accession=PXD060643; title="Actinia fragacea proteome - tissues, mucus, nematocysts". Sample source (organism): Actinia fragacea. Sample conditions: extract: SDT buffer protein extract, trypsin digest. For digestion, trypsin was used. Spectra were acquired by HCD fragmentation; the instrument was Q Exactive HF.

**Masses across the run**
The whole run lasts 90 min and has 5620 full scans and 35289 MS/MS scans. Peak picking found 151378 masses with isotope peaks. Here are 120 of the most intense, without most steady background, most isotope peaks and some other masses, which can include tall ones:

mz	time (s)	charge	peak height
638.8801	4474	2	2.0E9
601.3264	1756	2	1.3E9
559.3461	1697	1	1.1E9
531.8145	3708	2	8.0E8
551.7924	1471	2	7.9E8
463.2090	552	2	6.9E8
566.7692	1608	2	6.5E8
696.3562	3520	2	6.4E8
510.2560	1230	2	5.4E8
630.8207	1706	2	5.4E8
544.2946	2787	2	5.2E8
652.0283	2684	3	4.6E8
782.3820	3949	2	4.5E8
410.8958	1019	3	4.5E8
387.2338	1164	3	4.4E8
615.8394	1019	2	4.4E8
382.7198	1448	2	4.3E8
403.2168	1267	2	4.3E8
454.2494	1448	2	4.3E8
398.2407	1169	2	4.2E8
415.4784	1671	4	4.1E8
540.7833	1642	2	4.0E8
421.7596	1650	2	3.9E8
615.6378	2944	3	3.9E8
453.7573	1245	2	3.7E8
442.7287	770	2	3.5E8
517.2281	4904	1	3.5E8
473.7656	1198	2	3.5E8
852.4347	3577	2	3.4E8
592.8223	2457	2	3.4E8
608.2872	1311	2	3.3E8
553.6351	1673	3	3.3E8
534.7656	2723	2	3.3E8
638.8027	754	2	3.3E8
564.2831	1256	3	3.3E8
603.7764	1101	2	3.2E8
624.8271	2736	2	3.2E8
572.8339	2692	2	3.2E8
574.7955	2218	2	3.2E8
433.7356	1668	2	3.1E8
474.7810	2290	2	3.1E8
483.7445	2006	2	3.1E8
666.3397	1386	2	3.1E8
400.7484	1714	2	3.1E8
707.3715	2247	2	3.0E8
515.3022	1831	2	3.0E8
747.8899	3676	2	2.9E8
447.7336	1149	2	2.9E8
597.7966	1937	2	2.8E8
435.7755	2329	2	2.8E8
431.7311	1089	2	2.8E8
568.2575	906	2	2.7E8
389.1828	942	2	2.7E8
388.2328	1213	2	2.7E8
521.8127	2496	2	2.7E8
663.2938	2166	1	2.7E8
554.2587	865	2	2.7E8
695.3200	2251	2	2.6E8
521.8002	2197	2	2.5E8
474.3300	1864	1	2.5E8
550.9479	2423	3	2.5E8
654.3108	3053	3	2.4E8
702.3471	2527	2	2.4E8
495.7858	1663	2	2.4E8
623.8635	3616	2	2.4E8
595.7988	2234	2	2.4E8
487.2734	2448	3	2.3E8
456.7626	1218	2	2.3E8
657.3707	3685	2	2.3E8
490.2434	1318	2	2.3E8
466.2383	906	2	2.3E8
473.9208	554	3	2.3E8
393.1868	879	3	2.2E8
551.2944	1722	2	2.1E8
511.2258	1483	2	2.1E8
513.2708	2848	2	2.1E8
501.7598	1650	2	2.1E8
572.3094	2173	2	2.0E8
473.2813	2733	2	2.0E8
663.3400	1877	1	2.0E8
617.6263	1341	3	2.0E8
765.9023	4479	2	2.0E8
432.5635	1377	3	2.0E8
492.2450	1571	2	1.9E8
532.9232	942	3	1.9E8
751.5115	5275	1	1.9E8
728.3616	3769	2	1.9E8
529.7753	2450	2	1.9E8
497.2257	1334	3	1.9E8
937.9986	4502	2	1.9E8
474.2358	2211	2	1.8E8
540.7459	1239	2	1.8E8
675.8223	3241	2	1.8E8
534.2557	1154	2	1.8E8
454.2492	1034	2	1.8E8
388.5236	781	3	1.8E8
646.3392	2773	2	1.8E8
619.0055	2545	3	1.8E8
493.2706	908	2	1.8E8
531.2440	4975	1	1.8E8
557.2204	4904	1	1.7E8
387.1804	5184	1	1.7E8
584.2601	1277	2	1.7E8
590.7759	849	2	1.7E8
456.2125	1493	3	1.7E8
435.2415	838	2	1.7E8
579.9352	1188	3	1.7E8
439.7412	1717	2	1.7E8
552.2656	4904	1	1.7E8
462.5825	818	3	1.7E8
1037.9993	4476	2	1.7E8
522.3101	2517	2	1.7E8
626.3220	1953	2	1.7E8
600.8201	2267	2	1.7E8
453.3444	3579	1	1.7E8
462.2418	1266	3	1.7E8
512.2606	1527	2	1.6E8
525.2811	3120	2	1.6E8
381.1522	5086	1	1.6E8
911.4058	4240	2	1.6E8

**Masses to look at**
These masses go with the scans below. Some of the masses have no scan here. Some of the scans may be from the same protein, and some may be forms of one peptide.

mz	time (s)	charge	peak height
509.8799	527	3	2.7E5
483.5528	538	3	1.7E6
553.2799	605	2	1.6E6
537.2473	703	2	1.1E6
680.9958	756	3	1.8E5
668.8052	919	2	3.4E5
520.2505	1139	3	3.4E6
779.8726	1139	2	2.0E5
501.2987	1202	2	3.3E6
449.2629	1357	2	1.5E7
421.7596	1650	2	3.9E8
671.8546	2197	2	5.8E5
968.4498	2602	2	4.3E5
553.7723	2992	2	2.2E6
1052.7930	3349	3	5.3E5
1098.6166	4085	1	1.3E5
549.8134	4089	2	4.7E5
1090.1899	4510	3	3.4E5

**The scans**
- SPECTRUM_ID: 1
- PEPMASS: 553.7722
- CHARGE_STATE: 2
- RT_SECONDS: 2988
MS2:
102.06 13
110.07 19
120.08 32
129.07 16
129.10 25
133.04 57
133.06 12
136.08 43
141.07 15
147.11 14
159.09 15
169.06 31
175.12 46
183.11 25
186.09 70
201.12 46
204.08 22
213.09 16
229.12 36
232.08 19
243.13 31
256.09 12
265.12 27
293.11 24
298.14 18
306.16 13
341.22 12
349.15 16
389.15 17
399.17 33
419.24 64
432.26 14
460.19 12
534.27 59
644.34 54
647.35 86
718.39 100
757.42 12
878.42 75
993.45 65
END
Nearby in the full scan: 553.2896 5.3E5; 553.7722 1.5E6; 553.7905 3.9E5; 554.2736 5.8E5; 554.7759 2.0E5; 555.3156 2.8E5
Likeliest peptide: LDC[Carbamidomethyl]ALDLMR
Estimated confidence: 0.99
Protein: F-actin-capping protein subunit beta (LOC116303685, A0A6P8IPY4, Actinia tenebrosa)
Peak assignments: 175.12: y1; 306.16: y2; 419.24: y3; 534.27: y4; 647.35: y5; 718.39: y6; 878.42: y7; 993.45: y8; 229.12: b2; 389.15: b3; 460.19: b4; 201.12: a2; 204.08: internal C[Carbamidomethyl]A-28; 232.08: internal C[Carbamidomethyl]A; 133.04: immonium C(cam)

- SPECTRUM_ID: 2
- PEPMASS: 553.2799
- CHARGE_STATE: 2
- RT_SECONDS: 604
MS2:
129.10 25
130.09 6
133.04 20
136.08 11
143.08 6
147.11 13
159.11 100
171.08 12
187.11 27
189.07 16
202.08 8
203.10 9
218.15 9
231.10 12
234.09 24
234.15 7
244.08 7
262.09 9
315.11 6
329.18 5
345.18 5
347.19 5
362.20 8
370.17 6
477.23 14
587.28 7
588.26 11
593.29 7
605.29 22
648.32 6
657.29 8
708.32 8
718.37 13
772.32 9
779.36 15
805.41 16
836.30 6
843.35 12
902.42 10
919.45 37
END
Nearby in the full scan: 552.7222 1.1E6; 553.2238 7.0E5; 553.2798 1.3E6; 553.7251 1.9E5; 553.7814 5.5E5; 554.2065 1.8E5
Likeliest peptide: SVNSIQDQSK
Estimated confidence: 0.99
Protein: F-actin-capping protein subunit beta (LOC116303685, A0A6P8IPY4, Actinia tenebrosa)
Peak assignments: 147.11: y1; 234.15: y2; 362.20: y3; 477.23: y4; 605.29: y5; 718.37: y6; 805.41: y7; 919.45: y8; 187.11: b2; 129.10: y1-18; 130.09: y1-17; 345.18: y3-17; 587.28: y5-18; 588.26: y5-17; 902.42: y8-17; 370.17: b4-18; 159.11: a2; 202.08: internal NS; 329.18: internal SIQ
Probable co-eluting peptide: C[Carbamidomethyl]TADYM[Oxidation]EAK, charge 2, m/z 552.72; its peaks: 218.15: y2; 262.09: b2; 347.19: y3; 657.29: y5; 772.32: y6; 843.35: y7

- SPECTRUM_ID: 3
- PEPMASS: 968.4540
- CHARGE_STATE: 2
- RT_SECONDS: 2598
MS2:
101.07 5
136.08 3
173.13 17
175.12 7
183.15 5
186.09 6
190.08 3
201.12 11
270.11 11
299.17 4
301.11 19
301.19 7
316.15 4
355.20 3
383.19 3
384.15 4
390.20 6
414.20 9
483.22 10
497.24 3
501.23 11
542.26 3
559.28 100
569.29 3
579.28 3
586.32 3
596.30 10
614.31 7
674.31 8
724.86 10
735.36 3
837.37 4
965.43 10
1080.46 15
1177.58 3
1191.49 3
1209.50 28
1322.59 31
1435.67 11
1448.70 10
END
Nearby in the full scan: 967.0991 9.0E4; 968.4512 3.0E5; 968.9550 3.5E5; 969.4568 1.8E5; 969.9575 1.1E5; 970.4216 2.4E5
Likeliest peptide: TVDGQIIEDQYDPGTER
Estimated confidence: 0.99
Protein: Uncharacterized protein LOC116290008 (LOC116290008, A0A6P8H8T6, Actinia tenebrosa)
Peak assignments: 175.12: y1; 559.28: y5; 674.31: y6; 837.37: y7; 965.43: y8; 483.22: y8^2; 1080.46: y9; 1209.50: y10; 1322.59: y11; 1435.67: y12; 201.12: b2; 316.15: b3; 501.23: b5; 614.31: b6; 542.26: y5-17; 1191.49: y10-18; 596.30: b6-18; 173.13: a2; 586.32: a6; 186.09: internal GQ; 270.11: internal DPG; 299.17: internal GQI; 301.11: internal DGQ; 414.20: internal DGQI; 101.07: immonium Q; 136.08: immonium Y

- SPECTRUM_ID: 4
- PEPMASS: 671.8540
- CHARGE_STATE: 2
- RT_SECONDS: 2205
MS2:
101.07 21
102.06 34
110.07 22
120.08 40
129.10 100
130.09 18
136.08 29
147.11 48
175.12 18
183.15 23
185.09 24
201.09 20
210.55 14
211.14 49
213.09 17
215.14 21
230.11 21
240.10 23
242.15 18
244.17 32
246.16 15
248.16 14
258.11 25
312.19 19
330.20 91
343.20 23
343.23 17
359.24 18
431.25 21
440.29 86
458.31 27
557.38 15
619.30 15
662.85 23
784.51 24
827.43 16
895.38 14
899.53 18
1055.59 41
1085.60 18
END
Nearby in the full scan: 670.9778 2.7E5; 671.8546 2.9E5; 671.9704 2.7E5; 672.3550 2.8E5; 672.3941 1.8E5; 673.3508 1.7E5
Likeliest peptide: QEIQQEFPPVK
Estimated confidence: 0.90
Protein: NPC intracellular cholesterol transporter 2-like (LOC116305190, A0A6P8IYL3, Actinia tenebrosa)
Peak assignments: 147.11: y1; 343.23: y3; 440.29: y4; 1085.60: y9; 258.11: b2; 129.10: y1-18; 130.09: y1-17; 827.43: y7-17; 240.10: b2-18; 101.07: a1; 230.11: a2; 343.20: a3; 662.85: prec-18^2; 102.06: immonium E; 120.08: immonium F

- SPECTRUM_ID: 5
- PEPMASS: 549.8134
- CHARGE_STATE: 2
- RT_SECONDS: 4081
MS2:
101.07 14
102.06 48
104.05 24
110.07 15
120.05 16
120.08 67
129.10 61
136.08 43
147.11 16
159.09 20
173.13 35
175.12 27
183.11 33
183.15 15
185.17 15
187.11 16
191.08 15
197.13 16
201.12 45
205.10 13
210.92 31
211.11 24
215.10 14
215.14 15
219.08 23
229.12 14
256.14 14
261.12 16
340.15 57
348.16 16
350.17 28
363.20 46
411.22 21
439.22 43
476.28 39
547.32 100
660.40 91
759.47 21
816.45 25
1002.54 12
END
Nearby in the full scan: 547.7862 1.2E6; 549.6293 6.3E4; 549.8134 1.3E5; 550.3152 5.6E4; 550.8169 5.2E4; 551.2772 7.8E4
Likeliest peptide: [Gln->pyro-Glu]-QVEVLALTSR
Estimated confidence: 0.99
Protein: Ornithine aminotransferase (LOC116303457, A0A6P8IRH7, Actinia tenebrosa)
Peak assignments: 175.12: y1; 363.20: y3; 476.28: y4; 547.32: y5; 660.40: y6; 759.47: y7; 211.11: b2; 340.15: b3; 439.22: b4; 183.11: a2; 411.22: a4; 197.13: internal LT-18; 201.12: internal VE-28; 215.14: internal LT; 229.12: internal VE; 101.07: immonium Q; 102.06: immonium E

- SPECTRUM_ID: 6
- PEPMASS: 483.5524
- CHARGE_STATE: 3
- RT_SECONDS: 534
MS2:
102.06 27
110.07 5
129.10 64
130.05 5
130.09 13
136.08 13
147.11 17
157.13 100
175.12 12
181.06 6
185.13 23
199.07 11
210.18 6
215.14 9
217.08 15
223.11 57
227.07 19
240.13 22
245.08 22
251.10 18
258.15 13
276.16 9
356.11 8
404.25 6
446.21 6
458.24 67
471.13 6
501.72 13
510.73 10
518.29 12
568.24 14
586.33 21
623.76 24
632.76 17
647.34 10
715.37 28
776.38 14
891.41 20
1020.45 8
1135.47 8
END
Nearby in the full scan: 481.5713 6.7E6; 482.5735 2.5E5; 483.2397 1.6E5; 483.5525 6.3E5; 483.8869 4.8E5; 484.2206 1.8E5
Likeliest peptide: ALEDEDEENKEK
Estimated confidence: 0.99
Protein: Protein phosphatase inhibitor 2-like (LOC116294811, A0A6P8I0D8, Actinia tenebrosa)
Peak assignments: 147.11: y1; 276.16: y2; 404.25: y3; 518.29: y4; 647.34: y5; 776.38: y6; 891.41: y7; 446.21: y7^2; 1020.45: y8; 510.73: y8^2; 1135.47: y9; 568.24: y9^2; 632.76: y10^2; 185.13: b2; 129.10: y1-18; 130.09: y1-17; 258.15: y2-18; 501.72: y8-18^2; 623.76: y10-18^2; 157.13: a2; 217.08: internal ED-28; 227.07: internal ED-18; 245.08: internal ED; 102.06: immonium E

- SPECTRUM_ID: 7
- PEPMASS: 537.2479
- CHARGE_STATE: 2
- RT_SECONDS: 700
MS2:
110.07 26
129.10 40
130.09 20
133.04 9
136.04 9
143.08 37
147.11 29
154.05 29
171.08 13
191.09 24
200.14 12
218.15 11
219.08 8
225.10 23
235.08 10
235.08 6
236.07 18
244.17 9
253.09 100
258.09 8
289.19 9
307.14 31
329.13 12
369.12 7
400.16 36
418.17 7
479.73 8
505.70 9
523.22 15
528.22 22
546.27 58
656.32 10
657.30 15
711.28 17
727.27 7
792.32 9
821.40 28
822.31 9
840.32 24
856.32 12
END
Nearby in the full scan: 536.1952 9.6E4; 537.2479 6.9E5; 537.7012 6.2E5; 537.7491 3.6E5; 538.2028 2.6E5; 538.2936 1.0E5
Likeliest peptide: DHFQPC[Carbamidomethyl]AAK
Estimated confidence: 0.99
Protein: Uncharacterized protein LOC116296666 (LOC116296666, A0A6P8I6D5, Actinia tenebrosa)
Peak assignments: 147.11: y1; 218.15: y2; 289.19: y3; 546.27: y5; 821.40: y7; 479.73: y8^2; 253.09: b2; 400.16: b3; 528.22: b4; 129.10: y1-18; 130.09: y1-17; 200.14: y2-18; 657.30: y6-17; 235.08: b2-18; 225.10: a2; 143.08: internal AA; 258.09: internal PC[Carbamidomethyl]; 329.13: internal PC[Carbamidomethyl]A; 110.07: immonium H; 133.04: immonium C(cam)

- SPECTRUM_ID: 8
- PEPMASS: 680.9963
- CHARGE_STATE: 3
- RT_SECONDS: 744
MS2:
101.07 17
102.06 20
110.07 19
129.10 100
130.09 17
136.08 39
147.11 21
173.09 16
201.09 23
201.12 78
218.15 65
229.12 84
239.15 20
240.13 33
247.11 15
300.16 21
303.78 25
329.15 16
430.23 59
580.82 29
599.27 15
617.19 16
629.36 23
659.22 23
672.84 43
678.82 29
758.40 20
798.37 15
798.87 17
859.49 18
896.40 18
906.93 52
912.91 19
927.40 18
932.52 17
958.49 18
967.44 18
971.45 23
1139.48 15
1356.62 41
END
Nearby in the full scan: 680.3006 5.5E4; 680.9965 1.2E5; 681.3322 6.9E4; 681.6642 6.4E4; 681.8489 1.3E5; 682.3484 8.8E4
Likeliest peptide: VEAEQKPN[Deamidated]GEAEEAKPDAK
Estimated confidence: 0.90
Protein: Synaptic vesicle membrane protein VAT-1 homolog (LOC116295166, A0A6P8I1L8, Actinia tenebrosa)
Peak assignments: 147.11: y1; 218.15: y2; 430.23: y4; 629.36: y6; 758.40: y7; 958.49: y9; 1356.62: y13; 678.82: y13^2; 906.93: y17^2; 971.45: y18^2; 229.12: b2; 300.16: b3; 129.10: y1-18; 130.09: y1-17; 201.12: a2; 173.09: internal EA-28; 201.09: internal EA; 329.15: internal AEQ; 101.07: immonium Q; 102.06: immonium E

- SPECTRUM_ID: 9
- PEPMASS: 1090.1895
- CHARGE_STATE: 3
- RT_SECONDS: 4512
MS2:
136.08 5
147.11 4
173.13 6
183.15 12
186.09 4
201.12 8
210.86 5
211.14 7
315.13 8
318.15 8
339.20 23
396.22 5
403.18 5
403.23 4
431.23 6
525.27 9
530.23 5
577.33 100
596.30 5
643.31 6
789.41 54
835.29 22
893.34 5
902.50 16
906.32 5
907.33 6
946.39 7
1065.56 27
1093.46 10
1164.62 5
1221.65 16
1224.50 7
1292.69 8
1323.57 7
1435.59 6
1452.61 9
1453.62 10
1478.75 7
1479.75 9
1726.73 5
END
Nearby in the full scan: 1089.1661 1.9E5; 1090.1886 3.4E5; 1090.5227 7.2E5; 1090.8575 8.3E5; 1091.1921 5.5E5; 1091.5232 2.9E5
Likeliest peptide: SISDPNTC[Carbamidomethyl]AFMVEPIQGEAGVYIPDPGYLK
Estimated confidence: 0.99
Protein: Ornithine aminotransferase (LOC116303457, A0A6P8IRH7, Actinia tenebrosa)
Peak assignments: 147.11: y1; 577.33: y5; 789.41: y7; 902.50: y8; 1065.56: y9; 1164.62: y10; 1221.65: y11; 1292.69: y12; 1478.75: y14; 201.12: b2; 403.18: b4; 946.39: b9; 1093.46: b10; 1224.50: b11; 1323.57: b12; 1452.61: b13; 1435.59: b13-17; 173.13: a2; 183.15: internal PI-28; 186.09: internal QG; 211.14: internal PI; 315.13: internal QGE; 318.15: internal PGY; 339.20: internal PIQ; 396.22: internal PIQG; 431.23: internal PGYL; 525.27: internal PIQGE; 530.23: internal PDPGY; 596.30: internal PIQGEA; 643.31: internal PDPGYL; 136.08: immonium Y; 1453.62: b13 13C; 1479.75: y14 13C

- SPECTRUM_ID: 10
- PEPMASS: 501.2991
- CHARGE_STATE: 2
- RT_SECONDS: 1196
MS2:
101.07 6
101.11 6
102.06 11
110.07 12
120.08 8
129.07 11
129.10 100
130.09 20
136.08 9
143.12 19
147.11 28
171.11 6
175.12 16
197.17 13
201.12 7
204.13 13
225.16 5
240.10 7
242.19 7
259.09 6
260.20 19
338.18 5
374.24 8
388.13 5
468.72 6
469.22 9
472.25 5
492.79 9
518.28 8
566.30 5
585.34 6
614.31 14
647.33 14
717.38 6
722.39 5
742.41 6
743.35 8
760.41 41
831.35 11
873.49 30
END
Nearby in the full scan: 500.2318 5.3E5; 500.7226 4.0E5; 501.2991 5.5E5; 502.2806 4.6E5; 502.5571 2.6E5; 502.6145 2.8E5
Likeliest peptide: KLIEEELK
Estimated confidence: 0.99
Protein: Protein phosphatase inhibitor 2-like (LOC116294811, A0A6P8I0D8, Actinia tenebrosa)
Peak assignments: 147.11: y1; 260.20: y2; 518.28: y4; 647.33: y5; 760.41: y6; 873.49: y7; 242.19: b2; 742.41: b6; 129.10: y1-18; 130.09: y1-17; 225.16: b2-17; 101.11: a1; 492.79: prec-17^2; 388.13: internal EEE; 102.06: immonium E

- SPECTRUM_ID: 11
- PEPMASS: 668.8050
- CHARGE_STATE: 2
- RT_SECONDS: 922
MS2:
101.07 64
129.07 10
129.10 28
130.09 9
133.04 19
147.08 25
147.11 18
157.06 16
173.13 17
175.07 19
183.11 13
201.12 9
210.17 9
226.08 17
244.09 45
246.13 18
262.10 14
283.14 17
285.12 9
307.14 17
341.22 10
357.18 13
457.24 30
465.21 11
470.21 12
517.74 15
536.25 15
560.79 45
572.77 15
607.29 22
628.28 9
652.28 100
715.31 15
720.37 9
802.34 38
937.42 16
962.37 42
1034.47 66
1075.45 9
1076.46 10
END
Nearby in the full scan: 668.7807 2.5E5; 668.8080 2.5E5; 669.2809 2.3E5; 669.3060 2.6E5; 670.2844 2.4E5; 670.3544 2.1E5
Likeliest peptide: SSQPGC[Carbamidomethyl]IAAC[Carbamidomethyl]GTK
Estimated confidence: 0.99
Protein: Uncharacterized protein LOC116290008 (LOC116290008, A0A6P8H8T6, Actinia tenebrosa)
Peak assignments: 147.11: y1; 465.21: y4; 536.25: y5; 607.29: y6; 720.37: y7; 937.42: y9; 1034.47: y10; 517.74: y10^2; 175.07: b2; 129.10: y1-18; 130.09: y1-17; 572.77: y11-18^2; 157.06: b2-18; 285.12: b3-18; 147.08: a2; 283.14: internal QPG; 101.07: immonium Q; 133.04: immonium C(cam)
Probable co-eluting peptide: SSSLC[Carbamidomethyl]SSGTYC[Carbamidomethyl]K, charge 2, m/z 668.78; its peaks: 262.10: b3; 307.14: y2; 470.21: y3; 628.28: y5; 715.31: y6; 802.34: y7; 962.37: y8; 1075.45: y9

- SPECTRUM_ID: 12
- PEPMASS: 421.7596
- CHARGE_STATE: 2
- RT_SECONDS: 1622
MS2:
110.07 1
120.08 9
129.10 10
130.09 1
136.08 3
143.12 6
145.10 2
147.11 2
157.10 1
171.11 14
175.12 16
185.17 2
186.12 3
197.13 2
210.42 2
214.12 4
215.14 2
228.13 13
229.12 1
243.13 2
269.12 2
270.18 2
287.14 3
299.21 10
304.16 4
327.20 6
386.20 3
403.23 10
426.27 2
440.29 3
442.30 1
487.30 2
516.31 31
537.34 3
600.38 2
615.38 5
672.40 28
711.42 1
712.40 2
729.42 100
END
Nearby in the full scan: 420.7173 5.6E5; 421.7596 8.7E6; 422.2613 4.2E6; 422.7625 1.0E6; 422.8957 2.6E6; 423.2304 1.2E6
Likeliest peptide: LNIVDIR
Estimated confidence: 0.30
Lower-ranked matches: LNVIDIR, 0.15
Two adjacent residues could be the other way round.
Protein: Heparan-sulfate 6-O-sulfotransferase (LOC116296983, A0A6P8I7E5, Actinia tenebrosa), if the peptide is right
Peak assignments for the leading candidate: 175.12: y1; 403.23: y3; 615.38: y5; 729.42: y6; 228.13: b2; 440.29: b4; 386.20: y3-17; 711.42: y6-18; 712.40: y6-17; 229.12: internal DI; 327.20: internal NIV

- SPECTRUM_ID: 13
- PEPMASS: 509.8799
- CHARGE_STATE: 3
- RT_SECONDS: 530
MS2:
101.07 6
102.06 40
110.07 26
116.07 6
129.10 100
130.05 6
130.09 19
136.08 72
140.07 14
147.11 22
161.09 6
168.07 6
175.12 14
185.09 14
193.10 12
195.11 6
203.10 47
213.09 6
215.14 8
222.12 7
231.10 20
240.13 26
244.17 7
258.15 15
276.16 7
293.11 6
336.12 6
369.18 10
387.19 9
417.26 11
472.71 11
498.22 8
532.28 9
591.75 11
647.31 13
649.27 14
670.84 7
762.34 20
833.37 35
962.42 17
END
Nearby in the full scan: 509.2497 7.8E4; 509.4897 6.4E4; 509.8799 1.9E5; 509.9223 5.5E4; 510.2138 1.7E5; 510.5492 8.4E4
Likeliest peptide: TEDGYEADDDKNR
Estimated confidence: 0.99
Protein: Uncharacterized protein LOC116290008 (LOC116290008, A0A6P8H8T6, Actinia tenebrosa)
Peak assignments: 175.12: y1; 417.26: y3; 532.28: y4; 647.31: y5; 762.34: y6; 833.37: y7; 962.42: y8; 591.75: y10^2; 649.27: y11^2; 231.10: b2; 472.71: y8-18^2; 213.09: b2-18; 203.10: a2; 293.11: internal YE; 336.12: internal DGY; 102.06: immonium E; 136.08: immonium Y

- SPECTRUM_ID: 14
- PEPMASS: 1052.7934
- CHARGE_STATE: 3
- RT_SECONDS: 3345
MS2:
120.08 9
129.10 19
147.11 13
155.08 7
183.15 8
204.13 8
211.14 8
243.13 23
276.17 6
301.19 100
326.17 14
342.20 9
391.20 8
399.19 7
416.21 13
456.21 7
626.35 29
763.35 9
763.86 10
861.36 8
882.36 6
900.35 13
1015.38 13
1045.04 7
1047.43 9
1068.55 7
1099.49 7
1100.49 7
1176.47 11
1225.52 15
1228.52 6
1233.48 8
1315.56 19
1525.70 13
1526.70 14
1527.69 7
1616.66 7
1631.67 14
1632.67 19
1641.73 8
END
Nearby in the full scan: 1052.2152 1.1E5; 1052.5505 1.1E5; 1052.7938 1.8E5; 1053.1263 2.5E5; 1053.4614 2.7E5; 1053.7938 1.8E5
Likeliest peptide: FKDPDEEGEEGPSVDPLSEDENDPLDPGK
Estimated confidence: 0.99
Protein: Protein phosphatase inhibitor 2-like (LOC116294811, A0A6P8I0D8, Actinia tenebrosa)
Peak assignments: 147.11: y1; 204.13: y2; 301.19: y3; 416.21: y4; 626.35: y6; 1099.49: y10; 1228.52: y11; 1315.56: y12; 1525.70: y14; 763.35: y14^2; 276.17: b2; 391.20: b3; 861.36: b7; 1047.43: b9; 1176.47: b10; 1233.48: b11; 1631.67: b15; 129.10: y1-18; 399.19: y4-17; 155.08: internal GP; 183.15: internal PL-28; 211.14: internal PL; 326.17: internal DPL; 456.21: internal KDPD; 120.08: immonium F; 763.86: y14^2 13C; 1100.49: y10 13C; 1526.70: y14 13C; 1632.67: b15 13C

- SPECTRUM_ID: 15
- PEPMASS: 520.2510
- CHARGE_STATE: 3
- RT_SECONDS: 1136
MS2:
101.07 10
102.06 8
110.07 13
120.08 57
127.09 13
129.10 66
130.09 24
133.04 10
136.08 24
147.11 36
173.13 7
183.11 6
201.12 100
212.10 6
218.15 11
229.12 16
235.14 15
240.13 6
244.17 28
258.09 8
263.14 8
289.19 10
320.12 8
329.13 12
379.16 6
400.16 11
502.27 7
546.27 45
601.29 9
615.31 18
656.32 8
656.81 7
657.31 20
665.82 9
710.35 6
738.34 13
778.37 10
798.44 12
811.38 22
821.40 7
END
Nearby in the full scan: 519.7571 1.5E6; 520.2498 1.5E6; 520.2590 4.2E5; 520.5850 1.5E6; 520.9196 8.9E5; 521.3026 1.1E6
Compared with scan 7, this peptide measures about 485.25 Da heavier. Recurring here: scan 7's y1, y2, y3, y5 and y7. Moved by the same mass: that scan's b2 to 738.34 (b6 here).
Likeliest peptide: DLEKDHFQPC[Carbamidomethyl]AAK
Estimated confidence: 0.99
Protein: Uncharacterized protein LOC116296666 (LOC116296666, A0A6P8I6D5, Actinia tenebrosa)
Peak assignments: 147.11: y1; 218.15: y2; 289.19: y3; 546.27: y5; 821.40: y7; 665.82: y11^2; 229.12: b2; 738.34: b6; 129.10: y1-18; 130.09: y1-17; 657.31: y6-17; 656.81: y11-18^2; 201.12: a2; 710.35: a6; 258.09: internal PC[Carbamidomethyl]; 329.13: internal PC[Carbamidomethyl]A; 400.16: internal DHF; 101.07: immonium Q; 102.06: immonium E; 110.07: immonium H; 120.08: immonium F; 133.04: immonium C(cam)

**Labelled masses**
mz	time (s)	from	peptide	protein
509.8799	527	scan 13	TEDGYEADDDKNR	Uncharacterized protein LOC116290008 (A0A6P8H8T6)
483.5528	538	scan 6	ALEDEDEENKEK	Protein phosphatase inhibitor 2-like (A0A6P8I0D8)
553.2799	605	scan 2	SVNSIQDQSK	F-actin-capping protein subunit beta (A0A6P8IPY4)
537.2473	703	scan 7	DHFQPC[Carbamidomethyl]AAK	Uncharacterized protein LOC116296666 (A0A6P8I6D5)
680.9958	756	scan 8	VEAEQKPN[Deamidated]GEAEEAKPDAK	Synaptic vesicle membrane protein VAT-1 homolog (A0A6P8I1L8)
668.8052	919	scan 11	SSQPGC[Carbamidomethyl]IAAC[Carbamidomethyl]GTK	Uncharacterized protein LOC116290008 (A0A6P8H8T6)
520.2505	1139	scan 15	DLEKDHFQPC[Carbamidomethyl]AAK	Uncharacterized protein LOC116296666 (A0A6P8I6D5)
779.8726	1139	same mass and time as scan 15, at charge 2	DLEKDHFQPC[Carbamidomethyl]AAK	Uncharacterized protein LOC116296666 (A0A6P8I6D5)
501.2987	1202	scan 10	KLIEEELK	Protein phosphatase inhibitor 2-like (A0A6P8I0D8)
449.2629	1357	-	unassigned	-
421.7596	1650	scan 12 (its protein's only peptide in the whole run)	LNIVDIR (only a guess)	Heparan-sulfate 6-O-sulfotransferase (A0A6P8I7E5), if the peptide is right (rests on one peptide)
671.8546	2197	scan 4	QEIQQEFPPVK	NPC intracellular cholesterol transporter 2-like (A0A6P8IYL3)
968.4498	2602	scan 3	TVDGQIIEDQYDPGTER	Uncharacterized protein LOC116290008 (A0A6P8H8T6)
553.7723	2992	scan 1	LDC[Carbamidomethyl]ALDLMR	F-actin-capping protein subunit beta (A0A6P8IPY4)
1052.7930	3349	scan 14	FKDPDEEGEEGPSVDPLSEDENDPLDPGK	Protein phosphatase inhibitor 2-like (A0A6P8I0D8)
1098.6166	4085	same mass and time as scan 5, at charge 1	[Gln->pyro-Glu]-QVEVLALTSR	Ornithine aminotransferase (A0A6P8IRH7)
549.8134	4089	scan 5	[Gln->pyro-Glu]-QVEVLALTSR	Ornithine aminotransferase (A0A6P8IRH7)
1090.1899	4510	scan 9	SISDPNTC[Carbamidomethyl]AFMVEPIQGEAGVYIPDPGYLK	Ornithine aminotransferase (A0A6P8IRH7)

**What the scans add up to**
- Scans 1 and 2: 2 peptides of F-actin-capping protein subunit beta (LOC116303685, A0A6P8IPY4, Actinia tenebrosa). These scans cover residues 18-26 and 257-266 of its 283 residues.
- Scans 3, 11 and 13: 3 peptides of Uncharacterized protein LOC116290008 (LOC116290008, A0A6P8H8T6, Actinia tenebrosa). These scans cover residues 51-67, 1403-1415 and 1683-1695 of its 1753 residues.
- Scans 5 and 9: 2 peptides of Ornithine aminotransferase (LOC116303457, A0A6P8IRH7, Actinia tenebrosa). These scans cover residues 97-106 and 211-240 of its 433 residues.
- Scans 6, 10 and 14: 3 peptides of Protein phosphatase inhibitor 2-like (LOC116294811, A0A6P8I0D8, Actinia tenebrosa). These scans cover residues 71-99 and 160-179 of its 187 residues.
- Scans 7 and 15: 2 peptides of Uncharacterized protein LOC116296666 (LOC116296666, A0A6P8I6D5, Actinia tenebrosa). These scans cover residues 125-137 of its 208 residues.